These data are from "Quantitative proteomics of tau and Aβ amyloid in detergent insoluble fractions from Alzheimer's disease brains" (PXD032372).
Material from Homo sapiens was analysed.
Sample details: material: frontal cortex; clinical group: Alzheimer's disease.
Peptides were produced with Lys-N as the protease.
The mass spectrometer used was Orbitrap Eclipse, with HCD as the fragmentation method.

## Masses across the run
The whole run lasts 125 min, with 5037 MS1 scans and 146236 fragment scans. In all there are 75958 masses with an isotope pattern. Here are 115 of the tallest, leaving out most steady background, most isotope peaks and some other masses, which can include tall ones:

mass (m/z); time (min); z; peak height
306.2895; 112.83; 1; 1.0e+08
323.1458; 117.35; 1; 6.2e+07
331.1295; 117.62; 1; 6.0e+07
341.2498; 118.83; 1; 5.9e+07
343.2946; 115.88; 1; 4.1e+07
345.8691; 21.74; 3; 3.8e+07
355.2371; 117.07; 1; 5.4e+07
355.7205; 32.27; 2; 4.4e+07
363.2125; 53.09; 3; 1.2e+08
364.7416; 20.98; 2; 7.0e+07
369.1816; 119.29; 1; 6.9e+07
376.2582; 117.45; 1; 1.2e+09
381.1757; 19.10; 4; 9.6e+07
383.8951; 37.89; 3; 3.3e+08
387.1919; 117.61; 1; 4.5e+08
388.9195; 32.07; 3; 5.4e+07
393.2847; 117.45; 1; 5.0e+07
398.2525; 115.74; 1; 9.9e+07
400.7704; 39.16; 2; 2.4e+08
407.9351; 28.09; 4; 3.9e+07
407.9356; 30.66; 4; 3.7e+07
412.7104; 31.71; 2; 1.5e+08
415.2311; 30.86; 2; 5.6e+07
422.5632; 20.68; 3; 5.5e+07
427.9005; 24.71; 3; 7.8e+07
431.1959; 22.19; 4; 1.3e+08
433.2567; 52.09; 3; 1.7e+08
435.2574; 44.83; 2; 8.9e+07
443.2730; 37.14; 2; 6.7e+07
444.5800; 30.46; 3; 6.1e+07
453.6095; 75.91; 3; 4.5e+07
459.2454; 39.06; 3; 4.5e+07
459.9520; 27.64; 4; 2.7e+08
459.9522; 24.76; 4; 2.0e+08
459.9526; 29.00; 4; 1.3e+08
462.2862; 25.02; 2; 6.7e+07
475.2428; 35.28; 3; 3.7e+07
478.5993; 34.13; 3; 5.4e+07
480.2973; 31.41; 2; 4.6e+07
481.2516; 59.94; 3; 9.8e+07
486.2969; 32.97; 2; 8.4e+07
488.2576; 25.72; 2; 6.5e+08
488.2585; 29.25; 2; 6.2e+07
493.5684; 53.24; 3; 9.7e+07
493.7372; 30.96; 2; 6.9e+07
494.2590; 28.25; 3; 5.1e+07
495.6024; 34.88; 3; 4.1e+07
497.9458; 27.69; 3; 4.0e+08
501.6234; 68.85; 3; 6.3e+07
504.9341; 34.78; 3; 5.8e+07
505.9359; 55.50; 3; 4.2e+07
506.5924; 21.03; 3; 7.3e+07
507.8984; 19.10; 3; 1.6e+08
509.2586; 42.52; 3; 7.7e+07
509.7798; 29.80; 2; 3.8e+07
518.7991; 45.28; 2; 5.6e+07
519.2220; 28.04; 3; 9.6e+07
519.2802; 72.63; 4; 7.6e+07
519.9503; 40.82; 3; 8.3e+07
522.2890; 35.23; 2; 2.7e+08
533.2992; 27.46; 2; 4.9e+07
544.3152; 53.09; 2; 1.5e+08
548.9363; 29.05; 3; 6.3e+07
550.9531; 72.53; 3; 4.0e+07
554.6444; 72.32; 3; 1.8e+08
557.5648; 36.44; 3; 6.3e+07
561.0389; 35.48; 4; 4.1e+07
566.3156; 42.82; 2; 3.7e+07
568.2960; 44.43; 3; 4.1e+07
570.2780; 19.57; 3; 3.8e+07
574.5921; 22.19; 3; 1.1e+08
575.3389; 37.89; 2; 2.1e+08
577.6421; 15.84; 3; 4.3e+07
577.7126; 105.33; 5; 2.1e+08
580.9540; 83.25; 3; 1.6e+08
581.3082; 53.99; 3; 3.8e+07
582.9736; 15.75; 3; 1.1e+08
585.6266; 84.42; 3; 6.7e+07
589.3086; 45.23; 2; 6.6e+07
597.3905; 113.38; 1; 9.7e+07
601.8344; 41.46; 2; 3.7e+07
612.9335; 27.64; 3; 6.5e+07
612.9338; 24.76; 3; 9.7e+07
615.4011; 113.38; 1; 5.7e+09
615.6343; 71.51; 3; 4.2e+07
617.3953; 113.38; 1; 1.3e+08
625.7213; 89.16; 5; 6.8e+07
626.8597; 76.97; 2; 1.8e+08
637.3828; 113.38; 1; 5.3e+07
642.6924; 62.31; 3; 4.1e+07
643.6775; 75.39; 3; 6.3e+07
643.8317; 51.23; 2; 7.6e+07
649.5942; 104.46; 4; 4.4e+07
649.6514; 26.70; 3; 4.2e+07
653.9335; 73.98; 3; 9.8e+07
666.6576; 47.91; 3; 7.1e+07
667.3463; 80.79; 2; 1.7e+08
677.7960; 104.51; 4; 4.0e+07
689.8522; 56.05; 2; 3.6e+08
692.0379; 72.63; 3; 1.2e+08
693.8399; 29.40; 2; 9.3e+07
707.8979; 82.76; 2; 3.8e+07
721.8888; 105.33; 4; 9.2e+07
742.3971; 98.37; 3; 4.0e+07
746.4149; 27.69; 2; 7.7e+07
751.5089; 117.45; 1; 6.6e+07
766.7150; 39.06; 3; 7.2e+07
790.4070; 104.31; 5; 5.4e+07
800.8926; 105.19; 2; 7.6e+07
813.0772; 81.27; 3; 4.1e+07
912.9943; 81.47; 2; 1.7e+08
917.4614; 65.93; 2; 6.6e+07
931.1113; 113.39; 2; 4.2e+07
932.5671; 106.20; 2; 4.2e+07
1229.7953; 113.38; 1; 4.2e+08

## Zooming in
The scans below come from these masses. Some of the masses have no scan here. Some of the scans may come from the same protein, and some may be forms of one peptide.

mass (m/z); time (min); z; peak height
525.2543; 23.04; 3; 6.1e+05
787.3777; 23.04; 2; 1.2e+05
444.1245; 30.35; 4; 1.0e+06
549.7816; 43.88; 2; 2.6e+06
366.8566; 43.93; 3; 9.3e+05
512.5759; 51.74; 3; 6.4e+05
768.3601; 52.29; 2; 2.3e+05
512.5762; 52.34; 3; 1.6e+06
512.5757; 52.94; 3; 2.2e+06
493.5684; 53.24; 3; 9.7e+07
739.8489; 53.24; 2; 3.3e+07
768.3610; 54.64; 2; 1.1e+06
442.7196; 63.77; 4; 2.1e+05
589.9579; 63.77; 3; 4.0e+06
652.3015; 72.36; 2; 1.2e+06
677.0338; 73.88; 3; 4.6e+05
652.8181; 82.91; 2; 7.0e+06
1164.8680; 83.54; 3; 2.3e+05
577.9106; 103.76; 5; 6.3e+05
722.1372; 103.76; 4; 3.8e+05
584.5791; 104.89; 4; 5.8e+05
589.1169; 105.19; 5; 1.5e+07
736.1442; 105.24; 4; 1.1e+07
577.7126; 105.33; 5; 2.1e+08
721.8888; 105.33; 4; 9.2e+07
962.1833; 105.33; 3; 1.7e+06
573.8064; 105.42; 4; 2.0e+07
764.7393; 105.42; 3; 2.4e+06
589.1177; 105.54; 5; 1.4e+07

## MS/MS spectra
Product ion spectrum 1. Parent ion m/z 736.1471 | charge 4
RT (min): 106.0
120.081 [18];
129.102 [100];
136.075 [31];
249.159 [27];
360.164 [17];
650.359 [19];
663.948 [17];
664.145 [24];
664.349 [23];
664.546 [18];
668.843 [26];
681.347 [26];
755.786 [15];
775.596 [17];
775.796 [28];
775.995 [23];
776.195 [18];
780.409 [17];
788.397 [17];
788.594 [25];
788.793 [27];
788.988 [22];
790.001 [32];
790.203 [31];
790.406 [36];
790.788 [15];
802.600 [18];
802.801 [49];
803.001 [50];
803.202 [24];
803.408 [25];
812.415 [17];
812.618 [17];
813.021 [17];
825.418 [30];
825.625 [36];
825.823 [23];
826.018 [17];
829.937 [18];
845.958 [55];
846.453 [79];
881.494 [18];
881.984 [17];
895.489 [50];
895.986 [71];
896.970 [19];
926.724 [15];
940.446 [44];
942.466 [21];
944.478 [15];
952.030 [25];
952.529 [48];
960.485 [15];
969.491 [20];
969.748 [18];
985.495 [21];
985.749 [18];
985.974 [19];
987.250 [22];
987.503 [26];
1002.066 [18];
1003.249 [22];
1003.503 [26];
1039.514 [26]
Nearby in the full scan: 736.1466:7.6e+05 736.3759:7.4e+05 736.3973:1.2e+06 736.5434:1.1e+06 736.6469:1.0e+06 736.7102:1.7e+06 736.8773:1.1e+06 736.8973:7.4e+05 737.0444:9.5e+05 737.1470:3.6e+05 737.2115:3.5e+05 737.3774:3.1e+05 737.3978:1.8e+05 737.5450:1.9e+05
Peptide: KLH[Carbamidomethyl]VDPENFRLLGNVLVC[Carbamidomethyl]VLAHHFG (doubtful); alternatively KLHVD[Carbamidomethyl]PENFRLLGNVLVC[Carbamidomethyl]VLAHHFG (doubtful)
The fragments leave the site open.
Identified fragments for the first candidate: y3 +HFG 360.164; y6 +LAH 681.347; y7 +V 780.409; y8 +C[Carbamidomethyl] 940.446; y9 +V 1039.514; b5 650.359; b14++ 845.958; b15++ +V 895.489; b16++ +L 952.030; immonium F 120.081; b14++ iso1 846.453; b15++ iso1 895.986; b16++ iso1 952.529

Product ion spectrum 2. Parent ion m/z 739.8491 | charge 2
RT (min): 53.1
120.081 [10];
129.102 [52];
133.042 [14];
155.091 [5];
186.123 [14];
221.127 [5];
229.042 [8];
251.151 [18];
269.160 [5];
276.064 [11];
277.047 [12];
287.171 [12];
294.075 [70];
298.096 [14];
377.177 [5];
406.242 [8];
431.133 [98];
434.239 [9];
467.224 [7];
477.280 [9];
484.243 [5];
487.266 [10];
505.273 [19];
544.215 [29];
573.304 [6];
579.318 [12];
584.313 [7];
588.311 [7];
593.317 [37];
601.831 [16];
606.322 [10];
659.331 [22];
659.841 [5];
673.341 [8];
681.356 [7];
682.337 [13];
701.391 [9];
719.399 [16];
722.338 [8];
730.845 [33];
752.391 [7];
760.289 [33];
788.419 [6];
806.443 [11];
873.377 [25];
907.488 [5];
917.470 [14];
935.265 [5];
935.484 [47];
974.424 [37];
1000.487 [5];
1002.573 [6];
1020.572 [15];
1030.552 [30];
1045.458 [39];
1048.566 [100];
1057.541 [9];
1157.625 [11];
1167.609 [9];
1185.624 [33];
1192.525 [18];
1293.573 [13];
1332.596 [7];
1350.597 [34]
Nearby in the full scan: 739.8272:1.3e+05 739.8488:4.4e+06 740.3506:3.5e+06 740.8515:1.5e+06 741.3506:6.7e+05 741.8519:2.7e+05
Peptide: KGTFATLSELHC[Carbamidomethyl]D (confident)
Identified fragments: y2 +C[Carbamidomethyl]D 294.075; y3 +H 431.133; y4 +L 544.215; y6 +SE 760.289; y7 +L 873.377; y8 +T 974.424; y9 +A 1045.458; y10 +F 1192.525; y11 +T 1293.573; y12 +G 1350.597; b2 +KG 186.123; b3 +T 287.171; b4 +F 434.239; b5 +A 505.273; b6 +T 606.322; b7 +L 719.399; b8 +S 806.443; b9 +E 935.484; b10 +L 1048.566; b11 +H 1185.624; b11++ 593.317; y2-H2O 276.064; y12-H2O 1332.596; b3-H2O 269.160; b5-H2O 487.266; b6-H2O 588.311; b7-H2O 701.391; b8-H2O 788.419; b9-H2O 917.470; b10-H2O 1030.552; b11-H2O 1167.609; b11-H2O++ 584.313; a4 406.242; a5 477.280; a9 907.488; a10 1020.572; a11 1157.625; precursor-H2O++ 730.845; internal LH 251.151; internal HC[Carbamidomethyl] 298.096; internal SELH 467.224; immonium F 120.081; immonium C(cam) 133.042

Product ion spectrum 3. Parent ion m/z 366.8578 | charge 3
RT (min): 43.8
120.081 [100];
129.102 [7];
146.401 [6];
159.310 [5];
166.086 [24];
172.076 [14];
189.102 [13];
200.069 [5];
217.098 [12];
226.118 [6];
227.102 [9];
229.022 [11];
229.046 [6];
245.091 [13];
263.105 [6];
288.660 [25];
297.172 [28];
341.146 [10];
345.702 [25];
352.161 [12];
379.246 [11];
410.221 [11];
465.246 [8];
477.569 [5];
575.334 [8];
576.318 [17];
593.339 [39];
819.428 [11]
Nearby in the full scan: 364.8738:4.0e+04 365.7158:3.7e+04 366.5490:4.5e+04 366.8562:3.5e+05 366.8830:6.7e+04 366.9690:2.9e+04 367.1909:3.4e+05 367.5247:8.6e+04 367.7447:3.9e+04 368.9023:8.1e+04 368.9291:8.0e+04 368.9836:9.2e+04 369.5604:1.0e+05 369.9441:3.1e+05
Peptide: KLHVDPENF (confident)
Identified fragments: y1 +F 166.086; b3 +KLH 379.246; b5 +VD 593.339; b5++ 297.172; b6++ +P 345.702; b7 +E 819.428; b7++ 410.221; y2-NH3 263.105; b5-H2O 575.334; b5-NH3 576.318; b5-NH3++ 288.660; internal PE 227.102; internal PEN 341.146; internal HVD 352.161; internal LHVD 465.246; immonium F 120.081

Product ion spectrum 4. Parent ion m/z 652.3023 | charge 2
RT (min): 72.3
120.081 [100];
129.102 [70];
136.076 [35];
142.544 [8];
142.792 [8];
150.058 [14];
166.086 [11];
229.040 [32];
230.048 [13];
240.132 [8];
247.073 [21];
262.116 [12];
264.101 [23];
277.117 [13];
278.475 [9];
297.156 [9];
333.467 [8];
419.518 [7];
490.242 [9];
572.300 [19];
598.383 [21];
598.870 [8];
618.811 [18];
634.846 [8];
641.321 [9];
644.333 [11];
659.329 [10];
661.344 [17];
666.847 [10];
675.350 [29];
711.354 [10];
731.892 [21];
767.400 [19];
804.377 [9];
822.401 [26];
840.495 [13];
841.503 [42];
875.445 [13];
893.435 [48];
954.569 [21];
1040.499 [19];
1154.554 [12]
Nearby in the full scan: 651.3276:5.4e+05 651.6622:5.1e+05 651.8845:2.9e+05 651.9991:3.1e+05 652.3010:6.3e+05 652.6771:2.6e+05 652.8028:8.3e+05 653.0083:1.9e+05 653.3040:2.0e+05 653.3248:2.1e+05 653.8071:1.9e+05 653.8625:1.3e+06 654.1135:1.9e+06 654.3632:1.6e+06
Peptide: KNSLESYAFNM (confident)
Identified fragments: y1 +M 150.058; y2 +N 264.101; b5 572.300; b6 +S 659.329; b7 +Y 822.401; b8 +A 893.435; b9 +F 1040.499; b10 +N 1154.554; y2-NH3 247.073; b6-H2O 641.321; b7-H2O 804.377; internal FN 262.116; immonium F 120.081; immonium Y 136.076

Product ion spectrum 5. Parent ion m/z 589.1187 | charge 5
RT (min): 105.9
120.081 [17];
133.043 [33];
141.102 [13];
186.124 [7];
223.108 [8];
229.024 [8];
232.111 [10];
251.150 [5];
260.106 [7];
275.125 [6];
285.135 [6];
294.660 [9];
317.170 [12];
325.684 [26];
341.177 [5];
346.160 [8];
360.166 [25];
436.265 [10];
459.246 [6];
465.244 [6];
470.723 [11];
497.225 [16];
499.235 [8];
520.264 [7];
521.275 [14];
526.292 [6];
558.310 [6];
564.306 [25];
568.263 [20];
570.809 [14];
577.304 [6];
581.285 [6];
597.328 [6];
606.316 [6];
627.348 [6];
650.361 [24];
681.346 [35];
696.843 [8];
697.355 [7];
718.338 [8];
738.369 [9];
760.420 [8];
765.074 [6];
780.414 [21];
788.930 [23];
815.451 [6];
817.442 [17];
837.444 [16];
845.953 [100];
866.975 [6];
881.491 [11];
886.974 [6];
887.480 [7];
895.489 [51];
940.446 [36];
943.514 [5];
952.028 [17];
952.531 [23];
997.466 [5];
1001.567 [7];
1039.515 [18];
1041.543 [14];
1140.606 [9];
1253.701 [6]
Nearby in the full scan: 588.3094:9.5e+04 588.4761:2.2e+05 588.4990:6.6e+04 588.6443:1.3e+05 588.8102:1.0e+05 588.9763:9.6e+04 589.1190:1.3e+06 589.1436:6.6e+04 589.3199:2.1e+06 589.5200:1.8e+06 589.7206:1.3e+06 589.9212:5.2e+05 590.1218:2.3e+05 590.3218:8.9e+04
Peptide: [Carbamidomethyl]-KLHVDPENFRLLGNVLVC[Carbamidomethyl]VLAHHFG (tentative); alternatively K[Carbamidomethyl]LHVDPENFRLLGNVLVC[Carbamidomethyl]VLAHHFG (doubtful); alternatively KLH[Carbamidomethyl]VDPENFRLLGNVLVC[Carbamidomethyl]VLAHHFG (doubtful)
The fragments leave the site open.
Identified fragments for the first candidate: y2 +FG 223.108; y3 +H 360.166; y4 +H 497.225; y5 +A 568.263; y6 +L 681.346; y6++ 341.177; y7 +V 780.414; y8 +C[Carbamidomethyl] 940.446; y8++ 470.723; y9 +V 1039.515; y9++ 520.264; b1 +[Carbamidomethyl]-K 186.124; b3 +LH 436.265; b5 +VD 650.361; b5++ 325.684; b12++ 760.420; b13++ +G 788.930; b13+++ 526.292; b14++ +N 845.953; b14+++ 564.306; b15++ +V 895.489; b15+++ 597.328; b16++ +L 952.028; b17++ +V 1001.567; b2-H2O++ 141.102; b5-NH3++ 317.170; b14-NH3++ 837.444; b15-NH3++ 886.974; b16-NH3++ 943.514; internal VC[Carbamidomethyl]-CO 232.111; internal LH 251.150; internal VC[Carbamidomethyl] 260.106; internal HH 275.125; internal HF 285.135; internal AHH 346.160; internal LAHH 459.246; internal LHVD 465.244; immonium F 120.081; immonium C(cam) 133.043; b15-NH3++ iso1 887.480; b16++ iso1 952.531

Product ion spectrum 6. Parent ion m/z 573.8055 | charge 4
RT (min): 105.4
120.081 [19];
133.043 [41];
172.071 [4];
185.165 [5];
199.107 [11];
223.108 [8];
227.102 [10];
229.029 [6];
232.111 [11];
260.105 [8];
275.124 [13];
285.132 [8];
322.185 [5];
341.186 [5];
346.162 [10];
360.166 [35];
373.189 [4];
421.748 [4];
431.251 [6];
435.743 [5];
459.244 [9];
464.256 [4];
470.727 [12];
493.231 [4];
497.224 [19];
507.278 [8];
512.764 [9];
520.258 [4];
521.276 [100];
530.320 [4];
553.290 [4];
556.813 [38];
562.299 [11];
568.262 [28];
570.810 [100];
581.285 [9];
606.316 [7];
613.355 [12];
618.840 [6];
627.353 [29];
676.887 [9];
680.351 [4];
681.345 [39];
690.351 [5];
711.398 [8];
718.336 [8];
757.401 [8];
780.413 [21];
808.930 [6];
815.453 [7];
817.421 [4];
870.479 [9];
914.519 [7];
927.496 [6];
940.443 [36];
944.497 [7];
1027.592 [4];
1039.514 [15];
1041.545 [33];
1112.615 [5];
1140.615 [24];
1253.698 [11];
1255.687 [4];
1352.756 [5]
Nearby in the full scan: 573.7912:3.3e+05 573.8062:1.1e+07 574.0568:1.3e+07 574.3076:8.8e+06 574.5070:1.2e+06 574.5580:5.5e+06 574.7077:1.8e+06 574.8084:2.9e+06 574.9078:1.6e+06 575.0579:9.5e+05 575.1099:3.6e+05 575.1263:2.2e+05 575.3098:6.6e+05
Peptide: PENFRLLGNVLVC[Carbamidomethyl]VLAHHFG (confident)
Identified fragments: y2 +FG 223.108; y3 +H 360.166; y4 +H 497.224; y5 +A 568.262; y6 +L 681.345; y7 +V 780.413; y8 +C[Carbamidomethyl] 940.443; y8++ 470.727; y9 +V 1039.514; y9++ 520.258; b2 +PE 227.102; b6 757.401; b7 +L 870.479; b7++ 435.743; b8 +G 927.496; b8++ 464.256; b9 +N 1041.545; b9++ 521.276; b10 +V 1140.615; b10++ 570.810; b11 +L 1253.698; b11++ 627.353; b12 +V 1352.756; b12++ 676.887; b9-NH3++ 512.764; b10-NH3++ 562.299; b11-NH3++ 618.840; a2 199.107; a10 1112.615; internal GN 172.071; internal VC[Carbamidomethyl]-CO 232.111; internal VC[Carbamidomethyl] 260.105; internal HH 275.124; internal HF 285.132; internal LAH 322.185; internal AHH 346.162; internal LVC[Carbamidomethyl] 373.189; internal LAHH 459.244; internal AHHF 493.231; immonium F 120.081; immonium C(cam) 133.043

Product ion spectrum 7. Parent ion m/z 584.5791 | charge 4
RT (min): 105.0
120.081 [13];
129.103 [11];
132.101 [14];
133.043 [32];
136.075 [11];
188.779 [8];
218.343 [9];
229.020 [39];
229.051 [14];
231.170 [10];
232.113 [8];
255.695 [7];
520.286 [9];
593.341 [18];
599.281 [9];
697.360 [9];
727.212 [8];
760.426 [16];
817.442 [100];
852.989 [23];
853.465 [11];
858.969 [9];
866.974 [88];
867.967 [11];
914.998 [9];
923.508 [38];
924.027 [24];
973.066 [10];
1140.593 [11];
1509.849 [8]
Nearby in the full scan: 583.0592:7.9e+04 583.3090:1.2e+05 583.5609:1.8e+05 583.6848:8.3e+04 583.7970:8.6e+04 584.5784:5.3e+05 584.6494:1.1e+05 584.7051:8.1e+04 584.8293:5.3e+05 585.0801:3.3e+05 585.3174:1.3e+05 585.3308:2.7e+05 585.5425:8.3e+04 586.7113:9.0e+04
Peptide: KLHVDPENFRLLGNVLVC[Carbamidomethyl]VL (fairly confident)
Identified fragments: y1 +L 132.101; y2 +V 231.170; b5 593.341; b13++ 760.426; b14++ +N 817.442; b15++ +V 866.974; b16++ +L 923.508; b17++ +V 973.066; b16-NH3++ 914.998; immonium F 120.081; immonium C(cam) 133.043

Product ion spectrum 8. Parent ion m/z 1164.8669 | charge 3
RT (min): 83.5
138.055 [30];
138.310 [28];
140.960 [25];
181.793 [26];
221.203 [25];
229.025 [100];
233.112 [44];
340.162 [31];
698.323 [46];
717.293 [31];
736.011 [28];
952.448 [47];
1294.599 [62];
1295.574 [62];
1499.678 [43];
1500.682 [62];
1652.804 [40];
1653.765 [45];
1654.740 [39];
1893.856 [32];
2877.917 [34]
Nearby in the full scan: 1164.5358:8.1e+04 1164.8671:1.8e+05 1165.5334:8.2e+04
Peptide: KLYQSAGGM[Oxidation]PGGMPGGFPGGGAPPSGGASSGPTIEEVD with an M+2 precursor (tentative)
Identified fragments: y2 +VD 233.112; y16 1499.678; b9 952.448; b13 1294.599; b34++ 1500.682; internal PGGGA 340.162

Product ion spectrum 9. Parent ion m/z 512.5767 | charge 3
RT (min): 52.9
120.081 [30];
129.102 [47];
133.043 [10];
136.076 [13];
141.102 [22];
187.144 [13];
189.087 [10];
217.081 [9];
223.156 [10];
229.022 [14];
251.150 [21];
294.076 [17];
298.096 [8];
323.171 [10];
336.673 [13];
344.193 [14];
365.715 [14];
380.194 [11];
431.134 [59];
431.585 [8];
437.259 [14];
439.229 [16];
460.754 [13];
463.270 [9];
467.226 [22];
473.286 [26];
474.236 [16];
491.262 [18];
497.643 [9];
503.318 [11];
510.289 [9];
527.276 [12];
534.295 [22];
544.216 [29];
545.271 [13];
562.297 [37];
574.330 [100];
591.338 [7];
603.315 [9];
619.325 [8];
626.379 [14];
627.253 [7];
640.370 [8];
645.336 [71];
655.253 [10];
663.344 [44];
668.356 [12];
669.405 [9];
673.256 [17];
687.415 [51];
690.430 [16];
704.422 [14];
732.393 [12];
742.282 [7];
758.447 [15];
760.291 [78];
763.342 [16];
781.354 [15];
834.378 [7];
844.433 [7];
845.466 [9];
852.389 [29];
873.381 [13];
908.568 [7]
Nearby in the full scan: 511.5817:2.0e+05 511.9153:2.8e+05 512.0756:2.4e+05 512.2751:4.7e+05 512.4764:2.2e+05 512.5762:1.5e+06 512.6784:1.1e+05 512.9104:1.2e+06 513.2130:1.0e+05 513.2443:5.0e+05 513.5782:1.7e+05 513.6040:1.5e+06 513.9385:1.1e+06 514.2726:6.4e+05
Compared with scan 2, the neutral mass is about 57.02 Da heavier. Shared peaks include scan 2's y2, y3, y4, y6 and y7. Moved by the same mass: that scan's b3 to 344.193, b4 to 491.262, b5 to 562.297, b6 to 663.344.
Peptide: [Carbamidomethyl]-KGTFATLSELHC[Carbamidomethyl]D (tentative)
Identified fragments: y2 +C[Carbamidomethyl]D 294.076; y3 +H 431.134; y4 +L 544.216; y5 +E 673.256; y6 +S 760.291; y7 +L 873.381; b3 +[Carbamidomethyl]-KGT 344.193; b4 +F 491.262; b5 +A 562.297; b6 +T 663.344; y5-H2O 655.253; y6-H2O 742.282; b4-NH3 474.236; b5-NH3 545.271; b6-H2O 645.336; b6-H2O++ 323.171; internal ELH 380.194; internal SELH 467.226; immonium F 120.081; immonium C(cam) 133.043

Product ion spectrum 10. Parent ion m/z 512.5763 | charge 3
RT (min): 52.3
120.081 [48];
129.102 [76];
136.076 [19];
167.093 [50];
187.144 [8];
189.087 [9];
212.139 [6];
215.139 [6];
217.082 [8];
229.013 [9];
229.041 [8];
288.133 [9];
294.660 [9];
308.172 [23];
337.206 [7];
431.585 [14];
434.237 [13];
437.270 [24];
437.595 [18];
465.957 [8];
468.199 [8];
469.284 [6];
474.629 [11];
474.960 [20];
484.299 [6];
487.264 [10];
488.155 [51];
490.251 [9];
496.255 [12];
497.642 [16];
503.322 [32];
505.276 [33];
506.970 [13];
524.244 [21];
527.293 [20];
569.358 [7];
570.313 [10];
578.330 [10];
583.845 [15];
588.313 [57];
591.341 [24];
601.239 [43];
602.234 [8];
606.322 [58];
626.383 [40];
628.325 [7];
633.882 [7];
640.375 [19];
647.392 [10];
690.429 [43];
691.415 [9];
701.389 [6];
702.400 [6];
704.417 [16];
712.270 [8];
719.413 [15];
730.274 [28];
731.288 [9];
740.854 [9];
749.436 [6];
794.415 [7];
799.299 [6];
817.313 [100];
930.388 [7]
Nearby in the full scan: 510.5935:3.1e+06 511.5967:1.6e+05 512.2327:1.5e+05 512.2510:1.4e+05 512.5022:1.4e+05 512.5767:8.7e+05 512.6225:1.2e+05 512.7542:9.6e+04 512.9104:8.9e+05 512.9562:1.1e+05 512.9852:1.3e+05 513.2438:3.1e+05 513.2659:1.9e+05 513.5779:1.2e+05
Against scan 2, this peptide measures about 57.02 Da heavier. The peaks in common include scan 2's b4, b5, b6 and b7. Moved by the same mass: that scan's y3 to 488.155, y4 to 601.239, y6 to 817.313, y7 to 930.388.
Peptide: KGTFATLSELH[Carbamidomethyl]C[Carbamidomethyl]D (tentative); alternatively KGTFATLSELHC[Carbamidomethyl]D[Carbamidomethyl] (doubtful)
The fragments leave the site open.
Identified fragments for the first candidate: y3 +H[Carbamidomethyl]C[Carbamidomethyl]D 488.155; y4 +L 601.239; y5 +E 730.274; y6 +S 817.313; y7 +L 930.388; b4 434.237; b5 +A 505.276; b6 +T 606.322; b7 +L 719.413; y5-H2O 712.270; y6-H2O 799.299; b5-H2O 487.264; b6-H2O 588.313; b6-H2O++ 294.660; b7-H2O 701.389; a6 578.330; a7 691.415; internal LH[Carbamidomethyl]C[Carbamidomethyl] 468.199; internal SELH[Carbamidomethyl] 524.244; immonium F 120.081

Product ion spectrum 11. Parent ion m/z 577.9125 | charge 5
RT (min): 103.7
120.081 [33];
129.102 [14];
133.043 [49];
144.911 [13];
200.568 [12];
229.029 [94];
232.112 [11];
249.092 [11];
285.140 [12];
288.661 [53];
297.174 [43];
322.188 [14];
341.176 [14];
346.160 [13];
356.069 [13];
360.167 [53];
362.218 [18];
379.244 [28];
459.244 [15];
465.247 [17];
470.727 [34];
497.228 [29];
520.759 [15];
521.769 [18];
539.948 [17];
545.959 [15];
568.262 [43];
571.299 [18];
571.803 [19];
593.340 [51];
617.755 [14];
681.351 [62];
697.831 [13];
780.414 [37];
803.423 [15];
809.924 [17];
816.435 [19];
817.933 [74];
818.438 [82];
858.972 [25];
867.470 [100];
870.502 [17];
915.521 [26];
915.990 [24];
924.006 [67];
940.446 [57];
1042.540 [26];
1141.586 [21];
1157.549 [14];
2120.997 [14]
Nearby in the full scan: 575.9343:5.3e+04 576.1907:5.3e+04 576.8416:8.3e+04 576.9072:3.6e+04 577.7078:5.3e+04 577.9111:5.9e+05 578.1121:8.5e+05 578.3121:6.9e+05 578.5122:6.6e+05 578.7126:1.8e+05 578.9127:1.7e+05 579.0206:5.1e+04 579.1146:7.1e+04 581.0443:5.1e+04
Relative to scan 6, the neutral mass is about 593.33 Da heavier. The peaks in common include scan 6's y3, y4, y5, y6, y7, y8 and y8++. Moved by the same mass, divided by the ion's charge: scan 6's b9++ to 817.933 (b14++ here), b10++ to 867.470 (b15++ here), b11++ to 924.006 (b16++ here).
Peptide: KLHVDPENFRLLGN[Deamidated]VLVC[Carbamidomethyl]VLAHHFG (tentative); alternatively KLHVDPEN[Deamidated]FRLLGNVLVC[Carbamidomethyl]VLAHHFG (tentative)
The fragments leave the site open.
Identified fragments for the first candidate: y3 +HFG 360.167; y4 +H 497.228; y5 +A 568.262; y6 +L 681.351; y6++ 341.176; y7 +V 780.414; y8 +C[Carbamidomethyl] 940.446; y8++ 470.727; b3 +KLH 379.244; b5 +VD 593.340; b5++ 297.174; b14++ 817.933; b15++ +V 867.470; b16++ +L 924.006; b3-NH3 362.218; b5-NH3++ 288.661; internal LAH 322.188; internal AHH 346.160; internal LAHH 459.244; internal LHVD 465.247; immonium F 120.081; immonium C(cam) 133.043; b14++ iso1 818.438

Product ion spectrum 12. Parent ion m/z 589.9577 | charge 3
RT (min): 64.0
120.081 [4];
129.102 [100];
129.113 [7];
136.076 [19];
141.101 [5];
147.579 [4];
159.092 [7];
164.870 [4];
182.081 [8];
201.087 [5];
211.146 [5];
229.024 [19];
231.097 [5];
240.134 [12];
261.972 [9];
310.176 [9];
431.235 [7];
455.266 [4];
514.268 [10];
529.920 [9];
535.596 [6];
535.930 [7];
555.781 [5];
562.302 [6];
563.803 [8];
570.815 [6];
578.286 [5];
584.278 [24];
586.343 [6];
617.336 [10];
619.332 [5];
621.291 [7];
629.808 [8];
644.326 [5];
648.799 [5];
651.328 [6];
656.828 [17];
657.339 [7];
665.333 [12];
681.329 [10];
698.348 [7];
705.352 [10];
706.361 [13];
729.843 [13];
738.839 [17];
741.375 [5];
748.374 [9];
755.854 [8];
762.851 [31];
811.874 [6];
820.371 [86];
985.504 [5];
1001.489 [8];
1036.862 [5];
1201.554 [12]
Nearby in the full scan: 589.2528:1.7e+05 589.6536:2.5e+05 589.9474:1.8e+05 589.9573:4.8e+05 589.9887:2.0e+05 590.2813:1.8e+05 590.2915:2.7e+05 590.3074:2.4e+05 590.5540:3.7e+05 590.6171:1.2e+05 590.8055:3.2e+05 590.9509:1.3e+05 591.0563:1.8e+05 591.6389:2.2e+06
Peptide: KEDIERMVQEAEKY (confident)
Identified fragments: y1 +Y 182.081; y2 +K 310.176; y11++ 698.348; y12++ +D 755.854; y13++ +E 820.371; b8 1001.489; b10++ +QE 629.808; b11++ +A 665.333; b12++ +E 729.843; y5-H2O 621.291; y13-NH3++ 811.874; b2-H2O 240.134; precursor-NH3+++ 584.278; immonium R 129.113; immonium Y 136.076

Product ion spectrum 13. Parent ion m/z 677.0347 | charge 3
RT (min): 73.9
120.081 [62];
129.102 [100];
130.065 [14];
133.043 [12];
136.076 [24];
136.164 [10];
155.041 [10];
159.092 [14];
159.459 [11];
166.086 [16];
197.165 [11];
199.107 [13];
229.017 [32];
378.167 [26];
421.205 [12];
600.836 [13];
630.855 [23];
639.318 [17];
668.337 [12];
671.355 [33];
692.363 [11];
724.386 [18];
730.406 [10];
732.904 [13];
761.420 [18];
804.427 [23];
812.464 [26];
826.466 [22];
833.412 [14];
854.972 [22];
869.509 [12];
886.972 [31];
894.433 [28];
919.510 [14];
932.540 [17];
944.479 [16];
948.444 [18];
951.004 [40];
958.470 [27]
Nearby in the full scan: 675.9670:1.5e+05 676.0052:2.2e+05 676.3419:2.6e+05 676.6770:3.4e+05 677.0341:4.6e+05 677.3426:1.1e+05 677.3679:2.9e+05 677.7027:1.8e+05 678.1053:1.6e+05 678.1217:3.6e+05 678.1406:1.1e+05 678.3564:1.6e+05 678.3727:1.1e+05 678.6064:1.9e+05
Peptide: KQVRPM[Oxidation]LLVDDRALPDF (fairly confident)
Identified fragments: y1 +F 166.086; y3 +PD 378.167; y7 833.412; y8 +D 948.444; y15++ 886.972; y16++ +Q 951.004; b7 869.509; b14++ 826.466; y15-CH4SO++ 854.972; b2-H2O++ 120.081; b13-NH3++ 761.420; precursor-NH3+++ 671.355

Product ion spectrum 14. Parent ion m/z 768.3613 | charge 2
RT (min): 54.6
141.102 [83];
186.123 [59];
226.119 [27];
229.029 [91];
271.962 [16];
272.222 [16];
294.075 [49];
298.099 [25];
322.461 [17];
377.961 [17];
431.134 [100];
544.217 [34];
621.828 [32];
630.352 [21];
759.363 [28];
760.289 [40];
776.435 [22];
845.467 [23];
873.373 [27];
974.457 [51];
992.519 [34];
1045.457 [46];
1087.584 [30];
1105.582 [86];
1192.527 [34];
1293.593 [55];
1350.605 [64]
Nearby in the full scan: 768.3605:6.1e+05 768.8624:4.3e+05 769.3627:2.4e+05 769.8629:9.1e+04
Against scan 2, the neutral mass is about 57.02 Da heavier. Shared peaks include scan 2's y3, y4, y6, y7, y9, y10, y11 and y12. Shifted by that mass, divided by the ion's charge: that scan's b7 to 776.435, b9 to 992.519, b10 to 1105.582, b11++ to 621.828.
Peptide: [Carbamidomethyl]-KGTFATLSELHC[Carbamidomethyl]D (tentative); alternatively K[Carbamidomethyl]GTFATLSELHC[Carbamidomethyl]D (doubtful)
The fragments leave the site open.
Identified fragments for the first candidate: y2 +C[Carbamidomethyl]D 294.075; y3 +H 431.134; y4 +L 544.217; y6 +SE 760.289; y7 +L 873.373; y9 +AT 1045.457; y10 +F 1192.527; y11 +T 1293.593; y12 +G 1350.605; b1 +[Carbamidomethyl]-K 186.123; b7 776.435; b9 +SE 992.519; b10 +L 1105.582; b11++ +H 621.828; b2-NH3 226.119; b8-H2O 845.467; b10-H2O 1087.584; precursor-H2O++ 759.363; internal HC[Carbamidomethyl] 298.099

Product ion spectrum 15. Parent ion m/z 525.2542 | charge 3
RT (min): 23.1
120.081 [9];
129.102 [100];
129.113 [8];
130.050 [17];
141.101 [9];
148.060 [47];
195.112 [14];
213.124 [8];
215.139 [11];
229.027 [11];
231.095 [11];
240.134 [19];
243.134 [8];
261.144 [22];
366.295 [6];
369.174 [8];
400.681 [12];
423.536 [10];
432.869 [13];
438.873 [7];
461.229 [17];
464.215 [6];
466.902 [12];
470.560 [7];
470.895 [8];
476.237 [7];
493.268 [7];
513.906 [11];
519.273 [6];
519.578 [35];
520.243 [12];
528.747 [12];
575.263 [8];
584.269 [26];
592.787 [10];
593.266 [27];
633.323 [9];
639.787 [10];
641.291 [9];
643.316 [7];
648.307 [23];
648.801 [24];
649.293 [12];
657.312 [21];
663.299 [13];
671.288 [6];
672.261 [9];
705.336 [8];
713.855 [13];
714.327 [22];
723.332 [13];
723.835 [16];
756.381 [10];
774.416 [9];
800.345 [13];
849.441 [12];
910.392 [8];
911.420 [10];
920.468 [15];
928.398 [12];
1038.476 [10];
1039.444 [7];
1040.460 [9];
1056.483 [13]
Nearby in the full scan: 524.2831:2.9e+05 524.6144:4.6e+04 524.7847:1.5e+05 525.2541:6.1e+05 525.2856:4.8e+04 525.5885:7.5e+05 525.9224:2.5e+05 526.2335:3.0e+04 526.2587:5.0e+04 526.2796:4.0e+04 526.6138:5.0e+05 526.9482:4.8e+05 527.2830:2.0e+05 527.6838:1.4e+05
Peptide: KEEFEHQQKELE (confident)
Identified fragments: y1 +E 148.060; y2 +L 261.144; y11++ 723.332; b5 663.299; b6 +H 800.345; b6++ 400.681; b8 +QQ 1056.483; b8++ 528.747; b9++ +K 592.787; b10++ +E 657.312; b11++ +L 713.855; y1-H2O 130.050; y2-H2O 243.134; y6-H2O 756.381; y11-H2O++ 714.327; b2-H2O 240.134; b3-H2O 369.174; b7-H2O 910.392; b8-H2O 1038.476; b8-NH3 1039.444; b9-NH3++ 584.269; b10-H2O++ 648.307; b10-NH3++ 648.801; b11-NH3++ 705.336; precursor-NH3+++ 519.578; immonium F 120.081; y11++ iso1 723.835

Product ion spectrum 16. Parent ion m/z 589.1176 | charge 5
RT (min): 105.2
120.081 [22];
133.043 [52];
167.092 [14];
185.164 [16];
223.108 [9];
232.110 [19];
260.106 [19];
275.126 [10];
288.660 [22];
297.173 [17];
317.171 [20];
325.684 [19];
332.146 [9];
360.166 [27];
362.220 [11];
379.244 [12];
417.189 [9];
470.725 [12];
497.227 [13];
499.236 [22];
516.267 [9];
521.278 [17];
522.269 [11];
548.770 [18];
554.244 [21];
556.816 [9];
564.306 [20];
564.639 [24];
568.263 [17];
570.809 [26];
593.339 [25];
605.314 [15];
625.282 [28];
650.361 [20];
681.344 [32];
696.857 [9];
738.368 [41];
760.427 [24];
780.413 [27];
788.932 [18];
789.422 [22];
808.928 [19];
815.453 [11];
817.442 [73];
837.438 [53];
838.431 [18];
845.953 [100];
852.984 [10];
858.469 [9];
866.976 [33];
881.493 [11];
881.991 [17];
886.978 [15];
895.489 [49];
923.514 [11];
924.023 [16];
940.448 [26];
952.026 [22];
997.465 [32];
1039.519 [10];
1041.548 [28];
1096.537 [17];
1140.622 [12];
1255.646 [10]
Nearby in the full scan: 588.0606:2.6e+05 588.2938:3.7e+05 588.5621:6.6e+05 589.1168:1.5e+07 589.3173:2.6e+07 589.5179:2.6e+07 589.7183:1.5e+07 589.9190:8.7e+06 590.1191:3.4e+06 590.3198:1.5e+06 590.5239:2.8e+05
Peptide: KLHVDPENFRLLGNVLVC[Carbamidomethyl]VLAHH[Carbamidomethyl]FG (doubtful); alternatively KLHVDPENFRLLGNVLVC[Carbamidomethyl]VLAH[Carbamidomethyl]HFG (doubtful); alternatively KLHVD[Carbamidomethyl]PENFRLLGNVLVC[Carbamidomethyl]VLAHHFG (doubtful); alternatively KLHVDPE[Carbamidomethyl]NFRLLGNVLVC[Carbamidomethyl]VLAHHFG (doubtful)
The fragments leave the site open.
Identified fragments for the first candidate: y2 +FG 223.108; y3 +H[Carbamidomethyl] 417.189; y4 +H 554.244; y5 +A 625.282; y6 +L 738.368; y7 +V 837.438; y8 +C[Carbamidomethyl] 997.465; y8++ 499.236; y9 +V 1096.537; y9++ 548.770; y10++ +L 605.314; b3 +KLH 379.244; b5 +VD 593.339; b5++ 297.173; b13++ 760.427; b14++ +N 817.442; b15++ +V 866.976; b16++ +L 923.514; b3-NH3 362.220; b5-NH3++ 288.660; b14-NH3++ 808.928; b15-NH3++ 858.469; internal LAHH[Carbamidomethyl] 516.267; immonium F 120.081; immonium C(cam) 133.043; b16++ iso1 924.023

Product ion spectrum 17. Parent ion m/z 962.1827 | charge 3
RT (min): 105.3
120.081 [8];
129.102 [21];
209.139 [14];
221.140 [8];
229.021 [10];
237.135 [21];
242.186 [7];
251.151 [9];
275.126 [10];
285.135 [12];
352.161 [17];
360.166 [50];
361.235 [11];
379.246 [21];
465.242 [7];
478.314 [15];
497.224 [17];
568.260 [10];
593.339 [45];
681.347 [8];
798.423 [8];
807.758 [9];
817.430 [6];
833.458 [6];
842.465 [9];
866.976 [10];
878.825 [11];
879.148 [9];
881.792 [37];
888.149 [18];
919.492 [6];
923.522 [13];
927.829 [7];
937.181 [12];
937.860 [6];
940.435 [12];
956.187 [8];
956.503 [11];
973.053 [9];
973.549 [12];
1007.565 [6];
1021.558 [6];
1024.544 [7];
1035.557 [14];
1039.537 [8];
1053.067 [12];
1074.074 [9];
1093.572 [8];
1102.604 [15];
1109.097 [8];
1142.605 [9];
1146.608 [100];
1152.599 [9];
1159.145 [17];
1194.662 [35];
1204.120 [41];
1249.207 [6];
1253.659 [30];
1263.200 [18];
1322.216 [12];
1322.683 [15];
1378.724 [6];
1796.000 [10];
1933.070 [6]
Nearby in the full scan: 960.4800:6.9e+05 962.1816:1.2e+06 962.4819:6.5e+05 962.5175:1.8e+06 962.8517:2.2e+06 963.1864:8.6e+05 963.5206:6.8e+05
Against scan 7, the neutral mass is about 549.24 Da heavier. The peaks in common include scan 7's b5, b15++, b16++ and b17++. Moved by the same mass: that scan's y1 to 681.347 (y6 here).
Peptide: KLHVDPENFRLLGNVLVC[Carbamidomethyl]VLAHHFG (confident)
Identified fragments: y3 +HFG 360.166; y4 +H 497.224; y5 +A 568.260; y6 +L 681.347; y10 1152.599; y20++ 1146.608; y21++ +D 1204.120; y22++ +V 1253.659; y23+++ +H 881.792; y24++ +L 1378.724; y24+++ 919.492; b2 +KL 242.186; b3 +H 379.246; b4 +V 478.314; b5 +D 593.339; b15++ 866.976; b16++ +L 923.522; b17++ +V 973.053; b18++ +C[Carbamidomethyl] 1053.067; b19++ +V 1102.604; b20++ +L 1159.145; b21++ +A 1194.662; b22++ +H 1263.200; b3-H2O 361.235; precursor-H2O+++ 956.187; precursor-NH3+++ 956.503; internal HV-CO 209.139; internal HV 237.135; internal LH 251.151; internal HH 275.126; internal HF 285.135; internal HVD 352.161; internal LHVD 465.242; immonium F 120.081; b17++ iso1 973.549

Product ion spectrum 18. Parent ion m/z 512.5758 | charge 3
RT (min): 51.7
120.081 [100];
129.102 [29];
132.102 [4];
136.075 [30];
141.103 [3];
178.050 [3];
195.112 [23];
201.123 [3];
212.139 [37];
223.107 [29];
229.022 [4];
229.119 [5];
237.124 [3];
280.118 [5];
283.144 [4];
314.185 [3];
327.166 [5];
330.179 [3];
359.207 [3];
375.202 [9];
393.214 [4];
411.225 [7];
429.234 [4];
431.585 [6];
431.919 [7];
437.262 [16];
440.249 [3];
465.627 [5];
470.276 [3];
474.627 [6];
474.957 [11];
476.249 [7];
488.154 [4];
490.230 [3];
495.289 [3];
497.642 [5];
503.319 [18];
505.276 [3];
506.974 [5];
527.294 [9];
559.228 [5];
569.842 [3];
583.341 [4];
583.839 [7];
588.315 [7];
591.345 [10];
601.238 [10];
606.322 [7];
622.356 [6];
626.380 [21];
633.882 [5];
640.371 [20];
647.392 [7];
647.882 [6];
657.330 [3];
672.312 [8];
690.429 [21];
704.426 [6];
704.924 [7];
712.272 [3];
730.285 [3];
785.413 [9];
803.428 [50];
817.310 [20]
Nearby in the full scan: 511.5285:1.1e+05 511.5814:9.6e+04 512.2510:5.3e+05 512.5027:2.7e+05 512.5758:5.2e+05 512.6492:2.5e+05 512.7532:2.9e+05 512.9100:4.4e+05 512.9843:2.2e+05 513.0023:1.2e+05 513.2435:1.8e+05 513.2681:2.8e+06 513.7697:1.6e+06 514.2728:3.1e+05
Relative to scan 2, the neutral mass is about 57.02 Da heavier. Recurring here: scan 2's b5 and b6. Moved by the same mass: scan 2's y3 to 488.154, y4 to 601.238, y6 to 817.310.
Peptide: KGTFATLSELH[Carbamidomethyl]C[Carbamidomethyl]D (tentative); alternatively KGTFATLSELHC[Carbamidomethyl]D[Carbamidomethyl] (doubtful)
The fragments leave the site open.
Identified fragments for the first candidate: y3 +H[Carbamidomethyl]C[Carbamidomethyl]D 488.154; y4 +L 601.238; y5 +E 730.285; y6 +S 817.310; b5 505.276; b6 +T 606.322; y5-H2O 712.272; b6-H2O 588.315; immonium F 120.081

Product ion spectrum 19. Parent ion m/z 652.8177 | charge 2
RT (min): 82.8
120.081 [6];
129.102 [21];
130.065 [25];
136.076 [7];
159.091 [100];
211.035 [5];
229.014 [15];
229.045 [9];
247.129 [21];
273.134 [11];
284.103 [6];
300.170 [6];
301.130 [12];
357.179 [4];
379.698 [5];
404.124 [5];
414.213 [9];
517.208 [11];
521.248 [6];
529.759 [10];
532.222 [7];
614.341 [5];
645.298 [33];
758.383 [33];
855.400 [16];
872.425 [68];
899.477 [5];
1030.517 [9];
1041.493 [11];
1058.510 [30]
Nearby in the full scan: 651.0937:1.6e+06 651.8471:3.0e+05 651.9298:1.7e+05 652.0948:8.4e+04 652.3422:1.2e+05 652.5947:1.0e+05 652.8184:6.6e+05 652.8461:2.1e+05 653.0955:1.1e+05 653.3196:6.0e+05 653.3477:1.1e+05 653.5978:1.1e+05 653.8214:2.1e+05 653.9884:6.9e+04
Peptide: KC[Carbamidomethyl]NEIINWLD (fairly confident); alternatively KC[Carbamidomethyl]QEVINWLD (doubtful)
More than one sequence is compatible with the scan.
Identified fragments for the first candidate: y2 +LD 247.129; b4 532.222; b5 +I 645.298; b6 +I 758.383; b6++ 379.698; b7 +N 872.425; b8 +W 1058.510; b8++ 529.759; b7-NH3 855.400; b8-NH3 1041.493; b8-NH3++ 521.248; a8 1030.517; internal NW-CO 273.134; internal WL 300.170; internal NW 301.130; internal NEI 357.179; internal C[Carbamidomethyl]NE 404.124; internal INW 414.213; internal C[Carbamidomethyl]NEI 517.208; immonium W 159.091

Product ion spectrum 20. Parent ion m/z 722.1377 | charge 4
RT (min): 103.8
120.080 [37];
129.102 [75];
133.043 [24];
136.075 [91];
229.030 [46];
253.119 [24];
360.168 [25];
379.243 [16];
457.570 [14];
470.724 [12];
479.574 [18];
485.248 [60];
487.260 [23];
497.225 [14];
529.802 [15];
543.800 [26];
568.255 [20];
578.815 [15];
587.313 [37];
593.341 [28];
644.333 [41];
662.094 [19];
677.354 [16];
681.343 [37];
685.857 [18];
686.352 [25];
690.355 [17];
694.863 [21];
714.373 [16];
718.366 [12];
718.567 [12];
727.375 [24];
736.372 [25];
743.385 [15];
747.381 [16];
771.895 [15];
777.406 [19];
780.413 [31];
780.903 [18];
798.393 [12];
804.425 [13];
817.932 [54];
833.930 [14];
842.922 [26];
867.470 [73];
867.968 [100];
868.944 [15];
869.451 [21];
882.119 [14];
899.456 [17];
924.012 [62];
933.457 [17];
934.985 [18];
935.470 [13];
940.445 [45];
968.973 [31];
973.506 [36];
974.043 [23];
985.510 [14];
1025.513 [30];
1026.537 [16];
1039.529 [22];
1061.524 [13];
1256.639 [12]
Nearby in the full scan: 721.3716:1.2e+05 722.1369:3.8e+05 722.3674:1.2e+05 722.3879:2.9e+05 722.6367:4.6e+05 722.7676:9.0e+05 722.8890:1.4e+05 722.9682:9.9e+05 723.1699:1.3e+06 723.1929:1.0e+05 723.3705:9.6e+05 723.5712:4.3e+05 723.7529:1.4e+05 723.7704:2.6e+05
Compared with scan 17, this peptide measures about 1.00 Da heavier. The peaks in common include scan 17's b3, b5, y3, y4, y5 and y6. Shifted by that mass, divided by the ion's charge: scan 17's b15++ to 867.470, b16++ to 924.012, y23+++ to 882.119.
Peptide: KLHVDPENFRLLGN[Deamidated]VLVC[Carbamidomethyl]VLAHHFG (tentative); alternatively KLHVDPEN[Deamidated]FRLLGNVLVC[Carbamidomethyl]VLAHHFG (tentative)
The fragments leave the site open.
Identified fragments for the first candidate: y3 +HFG 360.168; y4 +H 497.225; y5 +A 568.255; y6 +L 681.343; y7 +V 780.413; y8 +C[Carbamidomethyl] 940.445; y8++ 470.724; y9 +V 1039.529; y23+++ 882.119; b3 +KLH 379.243; b5 +VD 593.341; b14++ 817.932; b15++ +V 867.470; b16++ +L 924.012; immonium F 120.080; immonium C(cam) 133.043; b15++ iso1 867.968

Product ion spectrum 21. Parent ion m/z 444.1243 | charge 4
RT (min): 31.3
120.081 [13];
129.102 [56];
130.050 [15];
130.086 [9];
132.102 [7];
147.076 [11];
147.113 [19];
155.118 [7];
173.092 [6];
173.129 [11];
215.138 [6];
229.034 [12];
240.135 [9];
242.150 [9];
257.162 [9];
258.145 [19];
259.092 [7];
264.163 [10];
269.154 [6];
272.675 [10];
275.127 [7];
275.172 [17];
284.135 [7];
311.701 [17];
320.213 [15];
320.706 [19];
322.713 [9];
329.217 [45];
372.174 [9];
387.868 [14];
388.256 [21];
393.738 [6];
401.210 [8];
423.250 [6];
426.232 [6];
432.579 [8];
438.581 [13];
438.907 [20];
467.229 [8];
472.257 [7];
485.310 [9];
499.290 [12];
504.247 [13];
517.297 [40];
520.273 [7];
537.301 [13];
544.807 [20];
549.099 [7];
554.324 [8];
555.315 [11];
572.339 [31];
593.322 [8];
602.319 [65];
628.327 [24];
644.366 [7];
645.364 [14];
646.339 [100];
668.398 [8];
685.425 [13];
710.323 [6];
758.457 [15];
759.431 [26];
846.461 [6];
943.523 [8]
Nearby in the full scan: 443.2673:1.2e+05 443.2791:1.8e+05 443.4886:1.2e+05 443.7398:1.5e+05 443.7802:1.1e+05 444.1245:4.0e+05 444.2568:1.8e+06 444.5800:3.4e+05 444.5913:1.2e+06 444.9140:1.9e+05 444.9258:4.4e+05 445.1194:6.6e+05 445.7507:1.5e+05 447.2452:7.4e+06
Peptide: unassigned
Seems to contain ions of: KKDLSLEEIQK (3+, m/z 444.26): y1 147.113; y2 275.172; y3 388.256; b4 485.310; y4 517.297; b5 572.339; y5 646.339; b6 685.425; y7 846.461

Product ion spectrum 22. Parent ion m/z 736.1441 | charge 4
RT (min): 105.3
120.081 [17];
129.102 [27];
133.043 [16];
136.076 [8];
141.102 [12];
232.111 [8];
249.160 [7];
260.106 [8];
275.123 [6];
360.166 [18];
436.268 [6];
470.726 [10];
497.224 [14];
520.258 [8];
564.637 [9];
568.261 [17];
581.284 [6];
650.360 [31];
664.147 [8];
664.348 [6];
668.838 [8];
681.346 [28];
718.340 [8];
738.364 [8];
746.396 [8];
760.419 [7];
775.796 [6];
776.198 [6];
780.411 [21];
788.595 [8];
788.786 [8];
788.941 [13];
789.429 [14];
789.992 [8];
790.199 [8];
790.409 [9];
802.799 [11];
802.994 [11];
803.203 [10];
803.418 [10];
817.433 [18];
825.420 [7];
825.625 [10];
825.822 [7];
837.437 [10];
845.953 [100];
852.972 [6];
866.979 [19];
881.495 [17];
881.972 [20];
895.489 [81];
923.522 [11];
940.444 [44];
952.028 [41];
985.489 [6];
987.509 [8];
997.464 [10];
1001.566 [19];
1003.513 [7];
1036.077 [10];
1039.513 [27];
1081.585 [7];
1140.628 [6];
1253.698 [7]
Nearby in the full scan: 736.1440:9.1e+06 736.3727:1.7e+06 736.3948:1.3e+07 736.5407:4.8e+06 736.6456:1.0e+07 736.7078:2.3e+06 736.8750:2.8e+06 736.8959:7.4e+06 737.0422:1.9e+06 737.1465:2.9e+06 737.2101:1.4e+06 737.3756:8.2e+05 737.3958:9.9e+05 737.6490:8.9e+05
Compared with scan 17, the neutral mass is about 57.02 Da heavier. The peaks in common include scan 17's y3, y4, y5 and y6. Moved by the same mass, divided by the ion's charge: scan 17's b3 to 436.268, b5 to 650.360, b15++ to 895.489, b16++ to 952.028, b17++ to 1001.566.
Peptide: KLH[Carbamidomethyl]VDPENFRLLGNVLVC[Carbamidomethyl]VLAHHFG (leaning)
Identified fragments: y3 +HFG 360.166; y4 +H 497.224; y5 +A 568.261; y6 +L 681.346; y7 +V 780.411; y8 +C[Carbamidomethyl] 940.444; y8++ 470.726; y9 +V 1039.513; y9++ 520.258; b3 +KLH[Carbamidomethyl] 436.268; b5 +VD 650.360; b12++ 760.419; b13++ +G 788.941; b14++ +N 845.953; b15++ +V 895.489; b16++ +L 952.028; b17++ +V 1001.566; b18++ +C[Carbamidomethyl] 1081.585; b14-NH3++ 837.437; internal VC[Carbamidomethyl]-CO 232.111; internal VC[Carbamidomethyl] 260.106; internal HH 275.123; immonium F 120.081; immonium C(cam) 133.043

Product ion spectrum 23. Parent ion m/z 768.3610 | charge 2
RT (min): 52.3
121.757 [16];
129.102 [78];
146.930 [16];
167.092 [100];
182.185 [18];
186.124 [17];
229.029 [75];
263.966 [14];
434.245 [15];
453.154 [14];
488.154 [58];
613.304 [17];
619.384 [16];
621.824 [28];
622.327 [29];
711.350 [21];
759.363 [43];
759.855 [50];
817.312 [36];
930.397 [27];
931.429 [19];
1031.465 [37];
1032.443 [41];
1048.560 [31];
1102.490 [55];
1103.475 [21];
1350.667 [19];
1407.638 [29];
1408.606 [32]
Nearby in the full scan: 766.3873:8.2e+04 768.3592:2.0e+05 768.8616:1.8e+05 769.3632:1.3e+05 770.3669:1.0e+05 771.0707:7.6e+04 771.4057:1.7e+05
Relative to scan 2, this peptide measures about 57.02 Da heavier. Shared peaks include that scan's b2, b4 and b10. Moved by the same mass, divided by the ion's charge: that scan's b11++ to 621.824, y3 to 488.154, y6 to 817.312, y7 to 930.397, y8 to 1031.465.
Peptide: KGTFATLSELH[Carbamidomethyl]C[Carbamidomethyl]D (leaning)
Identified fragments: y3 +H[Carbamidomethyl]C[Carbamidomethyl]D 488.154; y6 +SEL 817.312; y7 +L 930.397; y8 +T 1031.465; y9 +A 1102.490; y12 +GTF 1407.638; b2 +KG 186.124; b4 +TF 434.245; b10 1048.560; b11++ +H[Carbamidomethyl] 621.824; b11-NH3++ 613.304; precursor-H2O++ 759.363; precursor-NH3++ 759.855; b11++ iso1 622.327

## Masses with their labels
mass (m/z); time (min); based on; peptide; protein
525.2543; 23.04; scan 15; KEEFEHQQKELE; HSPA8
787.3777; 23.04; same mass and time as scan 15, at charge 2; KEEFEHQQKELE; HSPA8
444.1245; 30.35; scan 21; unlabelled; -
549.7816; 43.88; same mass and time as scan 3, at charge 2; KLHVDPENF; HBB (or a close relative)
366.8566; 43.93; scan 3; KLHVDPENF; HBB (or a close relative)
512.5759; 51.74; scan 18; KGTFATLSELH[Carbamidomethyl]C[Carbamidomethyl]D (uncertain); HBB (or a close relative), if the peptide is right
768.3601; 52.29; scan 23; KGTFATLSELH[Carbamidomethyl]C[Carbamidomethyl]D (uncertain); HBB (or a close relative), if the peptide is right
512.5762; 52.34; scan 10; KGTFATLSELH[Carbamidomethyl]C[Carbamidomethyl]D (uncertain); HBB (or a close relative), if the peptide is right
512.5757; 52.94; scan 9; [Carbamidomethyl]-KGTFATLSELHC[Carbamidomethyl]D (uncertain); HBB (or a close relative), if the peptide is right
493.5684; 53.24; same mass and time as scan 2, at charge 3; KGTFATLSELHC[Carbamidomethyl]D; HBB (or a close relative)
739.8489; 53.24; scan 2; KGTFATLSELHC[Carbamidomethyl]D; HBB (or a close relative)
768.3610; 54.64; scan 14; [Carbamidomethyl]-KGTFATLSELHC[Carbamidomethyl]D (site uncertain); HBB (or a close relative)
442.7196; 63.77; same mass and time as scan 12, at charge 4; KEDIERMVQEAEKY; HSPA8
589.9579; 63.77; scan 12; KEDIERMVQEAEKY; HSPA8
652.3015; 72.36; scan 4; KNSLESYAFNM; HSPA8
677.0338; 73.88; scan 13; KQVRPM[Oxidation]LLVDDRALPDF; HDHD2
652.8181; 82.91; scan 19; KC[Carbamidomethyl]NEIINWLD; HSPA8
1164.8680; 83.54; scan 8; KLYQSAGGM[Oxidation]PGGMPGGFPGGGAPPSGGASSGPTIEEVD with an M+2 precursor (uncertain); HSPA8, if the peptide is right
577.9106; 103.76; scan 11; KLHVDPENFRLLGN[Deamidated]VLVC[Carbamidomethyl]VLAHHFG (site uncertain); HBB (or a close relative)
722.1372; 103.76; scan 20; KLHVDPENFRLLGN[Deamidated]VLVC[Carbamidomethyl]VLAHHFG (site uncertain); HBB (or a close relative)
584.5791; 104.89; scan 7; KLHVDPENFRLLGNVLVC[Carbamidomethyl]VL; HBB (or a close relative)
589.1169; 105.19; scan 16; KLHVDPENFRLLGNVLVC[Carbamidomethyl]VLAHH[Carbamidomethyl]FG (only a guess); HBB (or a close relative), if the peptide is right
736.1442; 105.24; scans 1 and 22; KLH[Carbamidomethyl]VDPENFRLLGNVLVC[Carbamidomethyl]VLAHHFG (uncertain); HBB (or a close relative), if the peptide is right
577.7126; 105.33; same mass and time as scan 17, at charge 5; KLHVDPENFRLLGNVLVC[Carbamidomethyl]VLAHHFG; HBB (or a close relative)
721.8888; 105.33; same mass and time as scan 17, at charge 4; KLHVDPENFRLLGNVLVC[Carbamidomethyl]VLAHHFG; HBB (or a close relative)
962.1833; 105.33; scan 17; KLHVDPENFRLLGNVLVC[Carbamidomethyl]VLAHHFG; HBB (or a close relative)
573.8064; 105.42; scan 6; PENFRLLGNVLVC[Carbamidomethyl]VLAHHFG; HBB (or a close relative)
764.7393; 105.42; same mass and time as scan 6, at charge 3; PENFRLLGNVLVC[Carbamidomethyl]VLAHHFG; HBB (or a close relative)
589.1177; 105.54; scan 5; [Carbamidomethyl]-KLHVDPENFRLLGNVLVC[Carbamidomethyl]VLAHHFG (site uncertain); HBB (or a close relative)

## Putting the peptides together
- Scans 2, 3, 5, 6, 7, 11, 14, 17 and 20: 5 peptides of Hemoglobin subunit beta (HBB, P68871). These scans cover residues 83-120 of its 147 residues. 2 of the peptides could also come from a close relative. Scans 1, 9, 10, 16, 18, 22 and 23 may belong here too.
- Scans 4, 12, 15 and 19: 4 peptides of Heat shock cognate 71 kDa protein (HSPA8, P11142). These scans cover residues 512-525, 539-549, 573-582 and 589-600 of its 646 residues. Scan 8 may belong here too.